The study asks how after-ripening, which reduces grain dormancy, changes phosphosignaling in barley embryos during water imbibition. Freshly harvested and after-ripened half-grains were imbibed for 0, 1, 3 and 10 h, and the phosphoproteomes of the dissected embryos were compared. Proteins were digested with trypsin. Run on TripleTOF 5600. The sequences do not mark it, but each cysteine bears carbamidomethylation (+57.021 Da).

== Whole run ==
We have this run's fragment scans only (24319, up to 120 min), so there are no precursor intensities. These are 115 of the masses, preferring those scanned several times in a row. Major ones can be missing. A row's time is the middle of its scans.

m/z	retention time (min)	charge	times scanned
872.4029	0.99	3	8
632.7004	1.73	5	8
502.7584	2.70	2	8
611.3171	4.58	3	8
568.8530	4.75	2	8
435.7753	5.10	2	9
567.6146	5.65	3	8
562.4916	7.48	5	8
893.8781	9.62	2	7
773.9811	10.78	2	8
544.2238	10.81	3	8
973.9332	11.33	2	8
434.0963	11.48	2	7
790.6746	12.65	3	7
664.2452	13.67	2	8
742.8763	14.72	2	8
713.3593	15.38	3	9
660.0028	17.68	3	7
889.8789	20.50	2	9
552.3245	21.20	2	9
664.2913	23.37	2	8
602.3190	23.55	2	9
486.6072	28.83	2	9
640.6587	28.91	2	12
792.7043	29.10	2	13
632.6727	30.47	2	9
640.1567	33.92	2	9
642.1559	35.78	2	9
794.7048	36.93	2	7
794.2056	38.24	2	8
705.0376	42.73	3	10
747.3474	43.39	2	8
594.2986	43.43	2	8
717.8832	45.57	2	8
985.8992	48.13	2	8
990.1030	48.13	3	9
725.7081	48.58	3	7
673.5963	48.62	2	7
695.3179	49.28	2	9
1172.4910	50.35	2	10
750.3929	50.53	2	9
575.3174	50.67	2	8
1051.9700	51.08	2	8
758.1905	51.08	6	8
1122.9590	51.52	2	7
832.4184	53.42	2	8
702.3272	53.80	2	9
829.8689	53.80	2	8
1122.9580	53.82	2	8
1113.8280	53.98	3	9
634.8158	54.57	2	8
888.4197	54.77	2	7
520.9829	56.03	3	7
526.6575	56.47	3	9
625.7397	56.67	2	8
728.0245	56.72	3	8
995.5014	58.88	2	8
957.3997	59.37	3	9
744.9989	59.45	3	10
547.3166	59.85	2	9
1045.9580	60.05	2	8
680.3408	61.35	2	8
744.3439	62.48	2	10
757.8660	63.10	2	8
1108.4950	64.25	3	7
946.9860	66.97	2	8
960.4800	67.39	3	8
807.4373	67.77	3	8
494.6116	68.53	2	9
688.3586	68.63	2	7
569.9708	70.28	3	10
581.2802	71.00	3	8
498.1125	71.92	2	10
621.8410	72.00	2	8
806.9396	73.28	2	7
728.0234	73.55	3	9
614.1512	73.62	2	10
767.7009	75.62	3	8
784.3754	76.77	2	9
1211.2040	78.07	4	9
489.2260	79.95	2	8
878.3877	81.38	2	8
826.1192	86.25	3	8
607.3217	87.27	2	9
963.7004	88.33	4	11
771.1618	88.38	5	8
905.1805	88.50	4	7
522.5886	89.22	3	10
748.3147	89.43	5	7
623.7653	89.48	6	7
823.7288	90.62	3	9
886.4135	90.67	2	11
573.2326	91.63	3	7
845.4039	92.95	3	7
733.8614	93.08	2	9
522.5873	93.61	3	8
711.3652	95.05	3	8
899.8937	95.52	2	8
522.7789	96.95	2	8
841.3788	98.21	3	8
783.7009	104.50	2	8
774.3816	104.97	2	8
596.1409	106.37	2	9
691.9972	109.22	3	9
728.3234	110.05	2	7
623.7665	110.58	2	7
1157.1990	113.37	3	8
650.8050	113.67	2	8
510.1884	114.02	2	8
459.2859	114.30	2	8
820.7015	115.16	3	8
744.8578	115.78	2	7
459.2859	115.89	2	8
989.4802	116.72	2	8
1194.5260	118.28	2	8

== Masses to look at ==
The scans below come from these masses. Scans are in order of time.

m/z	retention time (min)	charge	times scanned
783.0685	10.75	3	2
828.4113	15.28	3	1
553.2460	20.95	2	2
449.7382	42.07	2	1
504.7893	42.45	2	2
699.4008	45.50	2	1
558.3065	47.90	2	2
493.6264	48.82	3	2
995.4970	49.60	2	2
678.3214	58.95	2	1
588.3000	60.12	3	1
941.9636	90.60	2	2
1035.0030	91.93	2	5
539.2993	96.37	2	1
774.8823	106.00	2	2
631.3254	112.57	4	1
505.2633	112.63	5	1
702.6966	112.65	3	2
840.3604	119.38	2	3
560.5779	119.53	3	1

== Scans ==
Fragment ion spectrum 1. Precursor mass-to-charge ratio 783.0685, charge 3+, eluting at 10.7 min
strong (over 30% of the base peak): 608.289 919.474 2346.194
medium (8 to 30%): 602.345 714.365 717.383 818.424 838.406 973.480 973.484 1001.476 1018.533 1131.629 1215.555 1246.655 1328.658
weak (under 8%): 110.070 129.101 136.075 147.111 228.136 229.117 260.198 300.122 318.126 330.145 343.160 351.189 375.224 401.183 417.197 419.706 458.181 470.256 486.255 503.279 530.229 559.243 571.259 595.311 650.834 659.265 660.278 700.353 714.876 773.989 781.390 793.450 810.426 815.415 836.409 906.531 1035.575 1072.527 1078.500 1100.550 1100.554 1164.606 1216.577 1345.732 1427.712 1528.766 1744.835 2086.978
Fragment ions: y1 at 147.111 | y2 at 260.198 | y3 at 375.224 | y4 at 503.279 | y5 at 602.345 | y6 at 717.383 | y7 at 818.424 | y8 at 919.474 | y9 at 1018.533 | y10 at 1131.629 | y11 at 1246.655 | y12 at 1345.732 | b3 at 351.189 | b5 at 595.311 | b6 at 781.390 | b7 at 838.406 | b7++ at 419.706 | b8 at 1001.476 | b9 at 1100.550 | b10 at 1215.555 | b10++ at 608.289 | b11 at 1328.658 | b12 at 1427.712 | b12++ at 714.365 | b13 at 1528.766 | b14++ at 815.415 | b15 at 1744.835 | b18 at 2086.978 | y1-H2O at 129.101 | y4-NH3 at 486.255 | y6-NH3 at 700.353 | a8 at 973.480 | parent at 2346.194 | int. VQ at 228.136 | int. DL at 229.117 | int. DVQ at 343.160 | int. VTTD at 417.197 | immonium H at 110.070 | immonium Y at 136.075
Best hit: HGRPFWGYVDLVTTDVQDIK with an M+1 precursor
Match probability: 90%
Next best: nothing close

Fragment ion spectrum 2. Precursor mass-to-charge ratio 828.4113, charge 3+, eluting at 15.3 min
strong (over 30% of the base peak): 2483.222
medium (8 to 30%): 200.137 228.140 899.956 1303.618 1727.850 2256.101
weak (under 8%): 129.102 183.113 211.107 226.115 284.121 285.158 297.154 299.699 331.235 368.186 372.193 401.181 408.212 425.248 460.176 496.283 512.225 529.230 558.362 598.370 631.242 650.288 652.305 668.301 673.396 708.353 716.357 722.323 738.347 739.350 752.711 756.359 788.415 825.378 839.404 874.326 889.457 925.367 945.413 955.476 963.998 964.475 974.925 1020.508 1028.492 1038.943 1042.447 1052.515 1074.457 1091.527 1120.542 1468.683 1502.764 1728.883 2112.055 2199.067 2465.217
Fragment ions: y3 at 331.235 | y5 at 558.362 | y6 at 673.396 | y7 at 788.415 | y8 at 889.457 | y9 at 1020.508 | y10 at 1091.527 | y12 at 1303.618 | y12++ at 652.305 | y13++ at 716.357 | y14 at 1502.764 | y16 at 1727.850 | y17++ at 899.956 | y18++ at 963.998 | y20 at 2112.055 | y21 at 2199.067 | y22 at 2256.101 | b3 at 285.158 | b4 at 372.193 | b8 at 756.359 | b11 at 1052.515 | y1-H2O at 129.102 | y18-NH3++ at 955.476 | b2-NH3 at 211.107 | b7-NH3 at 668.301 | b8-H2O at 738.347 | b8-NH3 at 739.350 | b17-H2O++ at 839.404 | a2 at 200.137 | parent at 2483.222 | int. QAP at 297.154 | int. SGQQ at 401.181 | int. PDAMTD at 631.242
Best hit: NLGSGQQAPQAKPDAMTDDQVALK
Match probability: 99%
Next best: nothing close

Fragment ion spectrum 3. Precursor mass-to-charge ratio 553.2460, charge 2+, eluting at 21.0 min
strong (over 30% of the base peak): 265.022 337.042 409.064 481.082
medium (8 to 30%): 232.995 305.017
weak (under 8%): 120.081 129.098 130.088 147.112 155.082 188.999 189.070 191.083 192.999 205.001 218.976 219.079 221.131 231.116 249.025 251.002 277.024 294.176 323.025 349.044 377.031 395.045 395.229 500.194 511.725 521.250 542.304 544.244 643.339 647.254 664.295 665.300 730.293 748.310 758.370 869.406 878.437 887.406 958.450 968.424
Fragment ions: y1 at 147.112 | y2 at 294.176 | y3 at 395.229 | y4 at 542.304 | y5 at 643.339 | y6 at 758.370 | y7 at 887.406 | y8 at 958.450 | b2 at 219.079 | y1-NH3 at 130.088 | y7-H2O at 869.406 | b2-CH4SO at 155.082 | b5-CH4SO at 500.194 | b7-CH4SO at 748.310 | a2 at 191.083 | parent-CH4SO++ at 521.250 | parent-H2O++ at 544.244 | immonium F at 120.081
Best hit: M(ox)AEDTFTFK
Match probability: 90%
Next best: nothing close

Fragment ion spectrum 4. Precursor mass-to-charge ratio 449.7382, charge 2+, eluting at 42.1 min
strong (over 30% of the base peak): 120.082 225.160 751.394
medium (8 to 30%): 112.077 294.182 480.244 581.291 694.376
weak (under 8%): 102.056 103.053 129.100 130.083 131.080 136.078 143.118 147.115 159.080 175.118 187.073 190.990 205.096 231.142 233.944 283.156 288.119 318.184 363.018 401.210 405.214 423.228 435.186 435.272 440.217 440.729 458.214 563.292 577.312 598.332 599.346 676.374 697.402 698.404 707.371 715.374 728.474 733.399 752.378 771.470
Fragment ions: y1 at 147.115 | y2 at 294.182 | y3 at 423.228 | y4 at 480.244 | y5 at 581.291 | y6 at 694.376 | y7 at 751.394 | b2 at 205.096 | b3 at 318.184 | y3-H2O at 405.214 | y5-H2O at 563.292 | y6-H2O at 676.374 | y7-H2O at 733.399 | parent-H2O++ at 440.729 | int. TGE at 288.119 | int. TGEF at 435.186 | immonium E at 102.056 | immonium F at 120.082
Best hit: FGLTGEFK
Match probability: 99%
Next best: nothing close

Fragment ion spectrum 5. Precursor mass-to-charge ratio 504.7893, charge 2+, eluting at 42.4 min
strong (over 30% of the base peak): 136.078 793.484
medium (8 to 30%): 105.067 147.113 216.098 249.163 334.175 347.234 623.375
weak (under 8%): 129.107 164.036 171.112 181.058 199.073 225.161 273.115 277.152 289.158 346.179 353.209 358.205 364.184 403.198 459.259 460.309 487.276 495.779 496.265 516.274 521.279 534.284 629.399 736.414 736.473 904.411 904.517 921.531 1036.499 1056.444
Fragment ions: y1 at 147.113 | y3 at 347.234 | y4 at 460.309 | y5 at 623.375 | y6 at 736.473 | y7 at 793.484 | y8 at 921.531 | b2 at 216.098 | b3 at 273.115 | y8-NH3 at 904.517 | b2-NH3 at 199.073 | parent-H2O++ at 495.779 | int. GL at 171.112 | int. LY at 277.152 | int. GLY at 334.175 | int. YIS-H2O at 346.179 | int. YIS at 364.184 | immonium Y at 136.078
Best hit: SQGLYISLK
Match probability: 99%
Next best: nothing close

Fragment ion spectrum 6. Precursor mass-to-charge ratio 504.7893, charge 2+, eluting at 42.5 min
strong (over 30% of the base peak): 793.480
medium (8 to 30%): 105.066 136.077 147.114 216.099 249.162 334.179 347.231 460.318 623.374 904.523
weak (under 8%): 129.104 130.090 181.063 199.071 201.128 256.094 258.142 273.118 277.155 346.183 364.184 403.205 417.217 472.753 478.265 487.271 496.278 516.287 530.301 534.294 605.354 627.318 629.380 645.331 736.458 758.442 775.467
The same precursor as scan 5 and at about the same time. The peaks in common include scan 5's b2, b3, y1, y3, y4, y5, y6 and y7.
Fragment ions: y1 at 147.114 | y3 at 347.231 | y4 at 460.318 | y5 at 623.374 | y6 at 736.458 | y7 at 793.480 | b2 at 216.099 | b3 at 273.118 | y5-H2O at 605.354 | y7-H2O at 775.467 | y8-NH3 at 904.523 | b2-NH3 at 199.071 | b3-NH3 at 256.094 | b6-NH3 at 645.331 | parent-NH3++ at 496.278 | int. LY-CO at 249.162 | int. LY at 277.155 | int. GLY at 334.179 | int. YIS at 364.184 | immonium Y at 136.077
Best hit: SQGLYISLK
Match probability: 99%
Next best: nothing close

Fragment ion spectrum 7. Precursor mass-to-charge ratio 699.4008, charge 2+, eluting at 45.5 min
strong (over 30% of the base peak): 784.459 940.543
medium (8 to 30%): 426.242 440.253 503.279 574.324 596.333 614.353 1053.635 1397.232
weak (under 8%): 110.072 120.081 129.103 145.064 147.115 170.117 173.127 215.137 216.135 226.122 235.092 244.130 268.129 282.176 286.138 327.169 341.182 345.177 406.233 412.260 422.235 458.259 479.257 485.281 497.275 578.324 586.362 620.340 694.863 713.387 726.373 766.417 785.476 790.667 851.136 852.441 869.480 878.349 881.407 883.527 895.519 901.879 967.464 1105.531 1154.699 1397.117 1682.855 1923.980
Fragment ions: y1 at 147.115 | y4 at 406.233 | y5 at 503.279 | y6 at 574.324 | y8 at 784.459 | y9 at 883.527 | y10 at 940.543 | y11 at 1053.635 | y12 at 1154.699 | b3 at 244.130 | b4 at 345.177 | b5 at 458.259 | b7 at 614.353 | b10 at 895.519 | y1-H2O at 129.103 | y5-H2O at 485.281 | b3-H2O at 226.122 | b4-H2O at 327.169 | b5-H2O at 440.253 | b6-H2O at 497.275 | b7-H2O at 596.333 | a3 at 216.135 | a7 at 586.362 | int. PST-H2O at 268.129 | int. PST at 286.138
Best hit: GSVTIGVPLAPSTAK
Match probability: 99%
Next best: nothing close

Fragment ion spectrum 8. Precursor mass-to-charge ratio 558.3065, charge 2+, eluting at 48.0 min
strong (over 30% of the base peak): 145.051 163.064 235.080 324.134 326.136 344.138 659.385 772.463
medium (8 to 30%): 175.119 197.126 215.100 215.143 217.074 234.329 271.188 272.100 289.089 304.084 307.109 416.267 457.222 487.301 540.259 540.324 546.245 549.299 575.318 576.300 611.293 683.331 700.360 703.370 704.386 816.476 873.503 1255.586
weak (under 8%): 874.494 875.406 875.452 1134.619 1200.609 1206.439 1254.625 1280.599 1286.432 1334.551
Fragment ions: y1 at 175.119 | y3 at 416.267 | y4 at 487.301 | y6 at 659.385 | y7 at 772.463 | b2 at 215.100 | b4 at 457.222 | b7 at 700.360 | b3-H2O at 326.136 | b5-H2O at 540.259 | b6-H2O at 611.293 | parent-H2O++ at 549.299
Best hit: (ac)-ATELTAAQLR
Match probability: 99%
Next best: nothing close

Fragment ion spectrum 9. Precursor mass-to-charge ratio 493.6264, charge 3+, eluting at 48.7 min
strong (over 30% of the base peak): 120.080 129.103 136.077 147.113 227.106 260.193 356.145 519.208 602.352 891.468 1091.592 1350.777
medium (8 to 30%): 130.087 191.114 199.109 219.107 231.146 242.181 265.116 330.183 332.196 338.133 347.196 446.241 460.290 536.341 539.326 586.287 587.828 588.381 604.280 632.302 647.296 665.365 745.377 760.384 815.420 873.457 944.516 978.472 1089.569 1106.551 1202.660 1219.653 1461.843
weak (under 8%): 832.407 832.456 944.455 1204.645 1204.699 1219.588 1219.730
Fragment ions: y1 at 147.113 | y2 at 260.193 | y4 at 536.341 | y7 at 891.468 | y7++ at 446.241 | y10++ at 602.352 | y11 at 1350.777 | b4 at 460.290 | b5 at 588.381 | b10 at 1219.653 | y1-H2O at 129.103 | y1-NH3 at 130.087 | y7-H2O at 873.457 | b3-NH3 at 330.183 | b9-NH3 at 1089.569 | b10-NH3 at 1202.660 | int. FAL at 332.196 | int. PEE-H2O at 338.133 | int. PEE at 356.145 | int. PEEY at 519.208 | int. PEEYIL at 745.377 | immonium F at 120.080 | immonium Y at 136.077
Best hit: KFALKPEEYILK
Match probability: 99%
Next best: nothing close

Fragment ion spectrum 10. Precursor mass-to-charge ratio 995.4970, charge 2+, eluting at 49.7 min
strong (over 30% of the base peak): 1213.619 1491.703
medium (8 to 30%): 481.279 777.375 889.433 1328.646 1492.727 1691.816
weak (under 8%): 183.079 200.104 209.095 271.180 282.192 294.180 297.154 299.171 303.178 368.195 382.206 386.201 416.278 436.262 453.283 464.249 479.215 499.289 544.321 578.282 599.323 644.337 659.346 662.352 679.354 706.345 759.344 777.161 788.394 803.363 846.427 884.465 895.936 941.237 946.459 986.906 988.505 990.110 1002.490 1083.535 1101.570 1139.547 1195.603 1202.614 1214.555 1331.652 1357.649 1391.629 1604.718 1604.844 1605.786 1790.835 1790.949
Fragment ions: y2 at 303.178 | y4 at 544.321 | y5 at 659.346 | y6 at 788.394 | y7 at 889.433 | y8 at 988.505 | y10 at 1213.619 | y11 at 1328.646 | y12 at 1491.703 | y14 at 1691.816 | y14++ at 846.427 | b2 at 200.104 | b3 at 299.171 | b4 at 386.201 | b5 at 499.289 | b6 at 662.352 | b7 at 777.375 | b9 at 1002.490 | b10 at 1101.570 | b11 at 1202.614 | b12 at 1331.652 | y10-H2O at 1195.603 | b2-NH3 at 183.079 | b4-H2O at 368.195 | b5-H2O at 481.279 | b6-H2O at 644.337 | b10-H2O at 1083.535 | a3 at 271.180 | int. SIYD at 479.215
Best hit: AQVSIYDPQVTEDQIQR
Match probability: 99%
Next best: nothing close

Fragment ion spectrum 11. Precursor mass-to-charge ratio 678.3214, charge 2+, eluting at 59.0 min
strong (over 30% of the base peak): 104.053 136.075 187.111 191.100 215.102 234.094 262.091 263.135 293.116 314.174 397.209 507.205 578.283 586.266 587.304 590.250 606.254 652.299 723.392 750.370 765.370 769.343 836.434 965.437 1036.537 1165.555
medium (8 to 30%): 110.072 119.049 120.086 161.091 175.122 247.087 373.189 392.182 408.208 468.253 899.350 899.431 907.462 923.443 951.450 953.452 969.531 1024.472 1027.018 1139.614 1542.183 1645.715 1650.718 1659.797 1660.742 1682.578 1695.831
Fragment ions: y2 at 191.100 | y6 at 587.304 | y7 at 750.370 | b2 at 215.102 | b3 at 314.174 | b6 at 769.343 | b10 at 1165.555 | y9-H2O at 1024.472 | a2 at 187.111 | int. VYE at 392.182 | int. PVAE at 397.209 | immonium Y at 136.075
Best hit: DVVYEYPVAETA
Match probability: 90%
Next best: nothing close

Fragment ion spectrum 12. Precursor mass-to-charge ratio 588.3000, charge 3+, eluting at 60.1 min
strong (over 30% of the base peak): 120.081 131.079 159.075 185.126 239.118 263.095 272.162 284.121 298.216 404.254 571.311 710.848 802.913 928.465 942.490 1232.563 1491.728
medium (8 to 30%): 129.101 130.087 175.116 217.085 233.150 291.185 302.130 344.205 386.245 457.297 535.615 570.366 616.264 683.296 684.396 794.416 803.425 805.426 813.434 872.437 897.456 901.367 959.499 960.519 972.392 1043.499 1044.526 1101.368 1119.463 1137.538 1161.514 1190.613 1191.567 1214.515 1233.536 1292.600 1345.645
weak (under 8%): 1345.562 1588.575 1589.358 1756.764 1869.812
Fragment ions: y7 at 805.426 | y8 at 942.490 | y10 at 1190.613 | y12++ at 710.848 | y13 at 1491.728 | y14++ at 802.913 | b2 at 159.075 | b3 at 272.162 | y1-H2O at 129.101 | y1-NH3 at 130.087 | immonium F at 120.081
Best hit: SAIAETFTHTDSELLK
Match probability: 90%
Next best: nothing close

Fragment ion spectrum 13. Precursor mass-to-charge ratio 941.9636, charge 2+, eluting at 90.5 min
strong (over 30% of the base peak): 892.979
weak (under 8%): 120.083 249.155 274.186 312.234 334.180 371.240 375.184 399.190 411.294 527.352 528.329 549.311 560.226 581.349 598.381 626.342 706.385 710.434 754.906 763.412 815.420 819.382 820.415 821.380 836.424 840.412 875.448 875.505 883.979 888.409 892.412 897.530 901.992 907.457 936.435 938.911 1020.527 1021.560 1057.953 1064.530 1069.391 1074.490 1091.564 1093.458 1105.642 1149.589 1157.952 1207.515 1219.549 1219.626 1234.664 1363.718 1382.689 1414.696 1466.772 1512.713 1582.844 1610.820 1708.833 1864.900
Fragment ions: y2 at 274.186 | y3 at 371.240 | y5 at 598.381 | y7 at 897.530 | y8 at 1064.530 | b3 at 334.180 | b8 at 819.382 | b13 at 1512.713 | b15 at 1708.833 | y5-NH3 at 581.349 | y11-H3PO4++ at 626.342 | y14-H3PO4++ at 754.906 | y15-H3PO4++ at 836.424 | b9-H3PO4 at 888.409 | b10-H3PO4 at 1074.490 | b13-H3PO4 at 1414.696 | b15-H3PO4 at 1610.820 | a2 at 249.155 | parent-H3PO4++ at 892.979
Best hit: LYGAEEGVS(ph)WIARPVR
Match probability: 99%
Next best: nothing close

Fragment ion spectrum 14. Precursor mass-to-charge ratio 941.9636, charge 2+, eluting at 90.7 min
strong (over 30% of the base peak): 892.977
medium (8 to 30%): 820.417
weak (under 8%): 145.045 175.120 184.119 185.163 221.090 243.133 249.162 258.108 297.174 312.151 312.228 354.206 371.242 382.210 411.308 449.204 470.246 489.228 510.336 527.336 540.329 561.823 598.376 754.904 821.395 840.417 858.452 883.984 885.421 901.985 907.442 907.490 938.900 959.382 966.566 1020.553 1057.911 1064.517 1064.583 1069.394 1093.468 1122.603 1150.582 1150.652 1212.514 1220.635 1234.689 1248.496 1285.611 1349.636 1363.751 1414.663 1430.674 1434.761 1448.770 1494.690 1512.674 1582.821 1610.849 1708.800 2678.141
Same precursor as scan 13 and at about the same time. The peaks in common include that scan's b15, y3 and y5.
Fragment ions: y1 at 175.120 | y3 at 371.242 | y4 at 527.336 | y5 at 598.376 | y10 at 1220.635 | y15++ at 885.421 | b13 at 1512.674 | b15 at 1708.800 | y8-H3PO4 at 966.566 | y10-H3PO4++ at 561.823 | y14-H3PO4++ at 754.904 | b13-H2O at 1494.690 | b15-H3PO4 at 1610.849 | a2 at 249.162 | parent-H3PO4++ at 892.977 | int. YG at 221.090 | int. GAE at 258.108
Best hit: LYGAEEGVS(ph)WIARPVR
Match probability: 99%
Next best: nothing close

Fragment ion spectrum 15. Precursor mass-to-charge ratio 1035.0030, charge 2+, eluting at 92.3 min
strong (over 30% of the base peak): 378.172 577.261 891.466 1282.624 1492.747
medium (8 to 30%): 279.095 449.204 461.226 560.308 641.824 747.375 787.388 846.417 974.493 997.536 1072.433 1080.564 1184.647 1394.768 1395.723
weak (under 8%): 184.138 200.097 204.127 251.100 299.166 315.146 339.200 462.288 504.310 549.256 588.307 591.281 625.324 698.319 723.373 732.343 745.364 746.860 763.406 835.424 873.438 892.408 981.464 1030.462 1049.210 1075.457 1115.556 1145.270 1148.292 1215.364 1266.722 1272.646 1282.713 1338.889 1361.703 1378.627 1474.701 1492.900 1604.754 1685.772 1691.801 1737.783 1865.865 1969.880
Fragment ions: y5 at 560.308 | y6 at 723.373 | y8 at 891.466 | y11 at 1282.624 | y13 at 1492.747 | y15++ at 846.417 | b2 at 279.095 | b3 at 378.172 | b4 at 449.204 | b5 at 577.261 | b7 at 787.388 | b9 at 997.536 | b15 at 1737.783 | b16 at 1865.865 | y8-H2O at 873.438 | y9-H3PO4 at 974.493 | y11-H3PO4 at 1184.647 | y13-H3PO4 at 1394.768 | b10-H3PO4 at 1080.564 | a2 at 251.100
Best hit: DYVAQPLPLT(ph)PAYVEQGK
Match probability: 99%
Next best: nothing close

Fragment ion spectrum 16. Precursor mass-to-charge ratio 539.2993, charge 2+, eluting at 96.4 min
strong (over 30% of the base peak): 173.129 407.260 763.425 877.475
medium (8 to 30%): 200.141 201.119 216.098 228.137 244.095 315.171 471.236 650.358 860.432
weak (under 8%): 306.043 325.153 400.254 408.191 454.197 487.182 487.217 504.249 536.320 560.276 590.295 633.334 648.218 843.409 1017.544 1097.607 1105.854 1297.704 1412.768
Fragment ions: y3 at 407.260 | y5 at 650.358 | y6 at 763.425 | y7 at 877.475 | b3 at 315.171 | y5-NH3 at 633.334 | a2 at 173.129
Best hit: SLNINEFLK
Match probability: 98%
Next best: nothing close

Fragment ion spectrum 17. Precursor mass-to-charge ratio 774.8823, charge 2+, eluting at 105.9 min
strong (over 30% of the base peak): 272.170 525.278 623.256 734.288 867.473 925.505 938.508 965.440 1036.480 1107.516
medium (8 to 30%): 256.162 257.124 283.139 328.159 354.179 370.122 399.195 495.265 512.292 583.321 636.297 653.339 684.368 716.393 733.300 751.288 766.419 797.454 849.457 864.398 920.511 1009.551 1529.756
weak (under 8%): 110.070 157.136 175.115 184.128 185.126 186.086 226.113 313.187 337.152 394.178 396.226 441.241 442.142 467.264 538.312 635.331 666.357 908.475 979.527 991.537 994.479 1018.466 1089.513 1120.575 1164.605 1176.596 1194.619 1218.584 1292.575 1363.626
Fragment ions: nothing assigned
Best hit: no reliable match

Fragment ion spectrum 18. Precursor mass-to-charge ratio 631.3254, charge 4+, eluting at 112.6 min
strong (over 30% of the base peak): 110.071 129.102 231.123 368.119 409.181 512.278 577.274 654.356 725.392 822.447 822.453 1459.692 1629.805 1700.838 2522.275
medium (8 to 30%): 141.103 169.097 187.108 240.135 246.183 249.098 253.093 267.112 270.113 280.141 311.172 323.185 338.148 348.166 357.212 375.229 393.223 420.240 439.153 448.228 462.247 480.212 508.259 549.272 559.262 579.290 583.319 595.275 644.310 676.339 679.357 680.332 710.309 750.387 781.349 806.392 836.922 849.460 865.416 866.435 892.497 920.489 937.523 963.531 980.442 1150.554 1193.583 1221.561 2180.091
Fragment ions: y2 at 246.183 | y3 at 375.229 | y4 at 512.278 | y5 at 583.319 | y6 at 654.356 | y7 at 725.392 | y8 at 822.447 | y22 at 2180.091 | b5 at 595.275 | b6 at 710.309 | b7 at 781.349 | b14 at 1459.692 | b16 at 1629.805 | b17 at 1700.838 | y1-H2O at 129.102 | y3-H2O at 357.212 | b4-H2O at 462.247 | b5-H2O at 577.274 | b16-H2O++ at 806.392 | a2 at 187.108 | parent at 2522.275 | int. AP-CO at 141.103 | int. AP at 169.097 | int. APA at 240.135 | int. HN(deam) at 253.093 | int. AAH at 280.141 | int. APAA at 311.172 | int. AHE at 338.148 | int. HN(deam)D at 368.119 | int. AAHE at 409.181 | int. PAAAH at 448.228 | immonium H at 110.071
Best hit: DVKHN(deam)DAPGVRPGDLGAPAAAHEVK
Match probability: 95%
Next best: nothing close

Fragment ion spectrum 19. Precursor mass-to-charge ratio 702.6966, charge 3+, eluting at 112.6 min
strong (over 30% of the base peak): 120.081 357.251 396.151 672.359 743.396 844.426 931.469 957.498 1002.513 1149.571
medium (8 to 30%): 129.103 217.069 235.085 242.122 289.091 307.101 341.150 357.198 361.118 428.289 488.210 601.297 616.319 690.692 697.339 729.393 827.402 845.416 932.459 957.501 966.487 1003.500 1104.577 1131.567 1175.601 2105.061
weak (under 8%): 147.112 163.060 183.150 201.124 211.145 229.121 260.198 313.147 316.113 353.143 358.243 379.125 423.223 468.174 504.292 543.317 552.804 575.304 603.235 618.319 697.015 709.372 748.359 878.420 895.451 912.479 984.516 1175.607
Fragment ions: y1 at 147.112 | y2 at 260.198 | y3 at 357.251 | y4 at 428.289 | y5 at 543.317 | y6 at 672.359 | y7 at 743.396 | y9 at 931.469 | y10 at 1002.513 | y11 at 1149.571 | y11++ at 575.304 | b2 at 229.121 | b6 at 697.339 | b7 at 844.426 | b8 at 957.501 | b9 at 1104.577 | b10 at 1175.607 | y1-H2O at 129.103 | y10-H2O at 984.516 | y11-H2O at 1131.567 | b7-NH3 at 827.402 | a2 at 201.124 | parent-NH3+++ at 697.015 | int. PL-CO at 183.150 | int. PL at 211.145 | int. AED at 316.113 | int. PENFL at 601.297 | immonium F at 120.081
Best hit: DLKPENFLFASTAEDAPLK
Match probability: 99%
Next best: nothing close

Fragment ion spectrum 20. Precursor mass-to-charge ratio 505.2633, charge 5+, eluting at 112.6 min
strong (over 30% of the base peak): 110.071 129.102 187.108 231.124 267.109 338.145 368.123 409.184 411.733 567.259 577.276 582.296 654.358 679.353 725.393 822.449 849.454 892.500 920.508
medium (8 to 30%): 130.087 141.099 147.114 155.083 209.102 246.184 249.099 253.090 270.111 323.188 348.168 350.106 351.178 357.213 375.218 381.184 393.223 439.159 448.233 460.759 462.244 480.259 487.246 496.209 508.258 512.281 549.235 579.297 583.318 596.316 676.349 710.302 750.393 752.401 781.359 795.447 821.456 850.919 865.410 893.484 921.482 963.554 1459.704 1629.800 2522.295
Same neutral mass as scan 18, at another charge and at about the same time. Shared peaks include scan 18's b14, b16, y2, y4, y5, y6, y7 and y8.
Fragment ions: y1 at 147.114 | y2 at 246.184 | y3 at 375.218 | y4 at 512.281 | y5 at 583.318 | y6 at 654.358 | y7 at 725.393 | y8 at 822.449 | y8++ at 411.733 | y9 at 893.484 | b4 at 480.259 | b6 at 710.302 | b7 at 781.359 | b14 at 1459.704 | b16 at 1629.800 | b17++ at 850.919 | y1-H2O at 129.102 | y1-NH3 at 130.087 | y3-H2O at 357.213 | b4-H2O at 462.244 | b5-H2O at 577.276 | a2 at 187.108 | int. PGD at 270.111 | int. AHE at 338.145 | int. AAAH at 351.178 | int. HN(deam)D at 368.123 | int. AAHE at 409.184 | int. HN(deam)DA at 439.159 | int. PAAAH at 448.233 | immonium H at 110.071
Best hit: DVKHN(deam)DAPGVRPGDLGAPAAAHEVK
Match probability: 90%
Next best: nothing close

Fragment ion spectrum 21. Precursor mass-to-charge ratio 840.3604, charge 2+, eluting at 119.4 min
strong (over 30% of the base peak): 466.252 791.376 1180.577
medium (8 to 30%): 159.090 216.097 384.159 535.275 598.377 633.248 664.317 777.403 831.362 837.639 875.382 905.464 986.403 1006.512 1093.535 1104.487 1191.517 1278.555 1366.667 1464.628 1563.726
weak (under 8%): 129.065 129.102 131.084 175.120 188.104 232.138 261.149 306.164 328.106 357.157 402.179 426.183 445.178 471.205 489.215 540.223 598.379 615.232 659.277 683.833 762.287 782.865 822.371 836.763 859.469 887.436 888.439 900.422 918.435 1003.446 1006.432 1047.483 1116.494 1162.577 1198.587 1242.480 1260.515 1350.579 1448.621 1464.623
Fragment ions: y1 at 175.120 | y2 at 232.138 | y4 at 466.252 | y5 at 633.248 | y6 at 762.287 | y7 at 875.382 | y8 at 1003.446 | y9 at 1104.487 | y10 at 1191.517 | y11 at 1278.555 | y12 at 1464.628 | b2 at 216.097 | b3 at 402.179 | b4 at 489.215 | b8 at 918.435 | b9 at 1047.483 | y5-H3PO4 at 535.275 | y5-H2O at 615.232 | y6-H3PO4 at 664.317 | y7-H3PO4 at 777.403 | y8-H3PO4 at 905.464 | y8-NH3 at 986.403 | y9-H3PO4 at 1006.512 | y10-H3PO4 at 1093.535 | y11-H3PO4 at 1180.577 | y12-H3PO4 at 1366.667 | y12-H3PO4++ at 683.833 | b4-H2O at 471.205 | b6-H2O at 659.277 | b8-H2O at 900.422 | b10-H3PO4 at 1116.494 | a2 at 188.104 | parent-H3PO4++ at 791.376 | parent-H2O++ at 831.362 | immonium W at 159.090
Best hit: NTWSSTQLES(ph)PHGR
Match probability: 98%
Next best: nothing close

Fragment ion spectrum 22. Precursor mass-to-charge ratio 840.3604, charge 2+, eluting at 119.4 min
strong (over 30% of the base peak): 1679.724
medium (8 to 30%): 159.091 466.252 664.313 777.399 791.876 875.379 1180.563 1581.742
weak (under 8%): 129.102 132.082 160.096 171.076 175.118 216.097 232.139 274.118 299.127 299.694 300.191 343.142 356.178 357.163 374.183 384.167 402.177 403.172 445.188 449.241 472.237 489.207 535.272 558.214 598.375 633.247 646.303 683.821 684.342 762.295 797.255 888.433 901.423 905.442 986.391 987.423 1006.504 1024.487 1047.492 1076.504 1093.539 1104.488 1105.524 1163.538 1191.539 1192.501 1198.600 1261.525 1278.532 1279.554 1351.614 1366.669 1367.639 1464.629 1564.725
Same precursor as scan 21 and at about the same time. The peaks in common include scan 21's y2, y4, y5, y6, y7, y9, y11 and y12.
Fragment ions: y1 at 175.118 | y2 at 232.139 | y4 at 466.252 | y5 at 633.247 | y6 at 762.295 | y7 at 875.379 | y9 at 1104.488 | y11 at 1278.532 | y12 at 1464.629 | b2 at 216.097 | b3 at 402.177 | b4 at 489.207 | b9 at 1047.492 | y5-H3PO4 at 535.272 | y6-H3PO4 at 664.313 | y7-H3PO4 at 777.399 | y8-H3PO4 at 905.442 | y8-NH3 at 986.391 | y9-H3PO4 at 1006.504 | y10-H3PO4 at 1093.539 | y11-H3PO4 at 1180.563 | y11-NH3 at 1261.525 | y12-H3PO4 at 1366.669 | y12-H3PO4++ at 683.821 | b3-H2O at 384.167 | a3 at 374.183 | parent at 1679.724 | int. WS at 274.118 | int. TQLE at 472.237 | immonium W at 159.091 | immonium W M+1 at 160.096
Best hit: NTWSSTQLES(ph)PHGR
Match probability: 99%
Next best: nothing close

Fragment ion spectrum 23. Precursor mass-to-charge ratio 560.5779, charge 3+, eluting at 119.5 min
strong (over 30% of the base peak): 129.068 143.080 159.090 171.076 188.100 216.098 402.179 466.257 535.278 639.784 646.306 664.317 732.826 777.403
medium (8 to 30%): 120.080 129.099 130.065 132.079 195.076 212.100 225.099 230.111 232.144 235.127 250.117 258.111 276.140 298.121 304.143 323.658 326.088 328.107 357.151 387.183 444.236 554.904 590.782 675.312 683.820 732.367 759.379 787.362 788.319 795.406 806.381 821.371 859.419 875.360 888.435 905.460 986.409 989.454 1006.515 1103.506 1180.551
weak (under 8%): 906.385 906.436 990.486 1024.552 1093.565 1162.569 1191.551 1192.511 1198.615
The same neutral mass as scan 21, in a different charge state and at about the same time. The peaks in common include scan 21's b2, b3, y2 and y4.
Fragment ions: y2 at 232.144 | y4 at 466.257 | y7 at 875.360 | y10 at 1191.551 | y11++ at 639.784 | y12++ at 732.826 | b2 at 216.098 | b3 at 402.179 | y5-H3PO4 at 535.278 | y6-H3PO4 at 664.317 | y7-H3PO4 at 777.403 | y8-H3PO4 at 905.460 | y8-NH3 at 986.409 | y9-H3PO4 at 1006.515 | y10-H3PO4 at 1093.565 | y11-H3PO4 at 1180.551 | y11-H3PO4++ at 590.782 | y12-H3PO4++ at 683.820 | b7-NH3 at 788.319 | a2 at 188.100 | parent-NH3+++ at 554.904 | immonium W at 159.090
Best hit: NTWSSTQLES(ph)PHGR
Match probability: 99%
Next best: nothing close

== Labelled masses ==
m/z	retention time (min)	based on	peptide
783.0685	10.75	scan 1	HGRPFWGYVDLVTTDVQDIK with an M+1 precursor
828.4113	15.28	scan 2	NLGSGQQAPQAKPDAMTDDQVALK
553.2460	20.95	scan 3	M(ox)AEDTFTFK
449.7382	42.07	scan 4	FGLTGEFK
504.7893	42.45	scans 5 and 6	SQGLYISLK
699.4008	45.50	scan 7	GSVTIGVPLAPSTAK
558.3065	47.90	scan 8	(ac)-ATELTAAQLR
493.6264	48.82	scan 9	KFALKPEEYILK
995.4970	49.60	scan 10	AQVSIYDPQVTEDQIQR
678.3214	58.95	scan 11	DVVYEYPVAETA
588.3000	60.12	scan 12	SAIAETFTHTDSELLK
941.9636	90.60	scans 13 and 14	LYGAEEGVS(ph)WIARPVR
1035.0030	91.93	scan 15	DYVAQPLPLT(ph)PAYVEQGK
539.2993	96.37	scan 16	SLNINEFLK
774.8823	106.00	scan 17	unassigned
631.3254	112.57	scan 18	DVKHN(deam)DAPGVRPGDLGAPAAAHEVK
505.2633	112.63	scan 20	DVKHN(deam)DAPGVRPGDLGAPAAAHEVK
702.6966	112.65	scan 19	DLKPENFLFASTAEDAPLK
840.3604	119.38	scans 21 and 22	NTWSSTQLES(ph)PHGR
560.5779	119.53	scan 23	NTWSSTQLES(ph)PHGR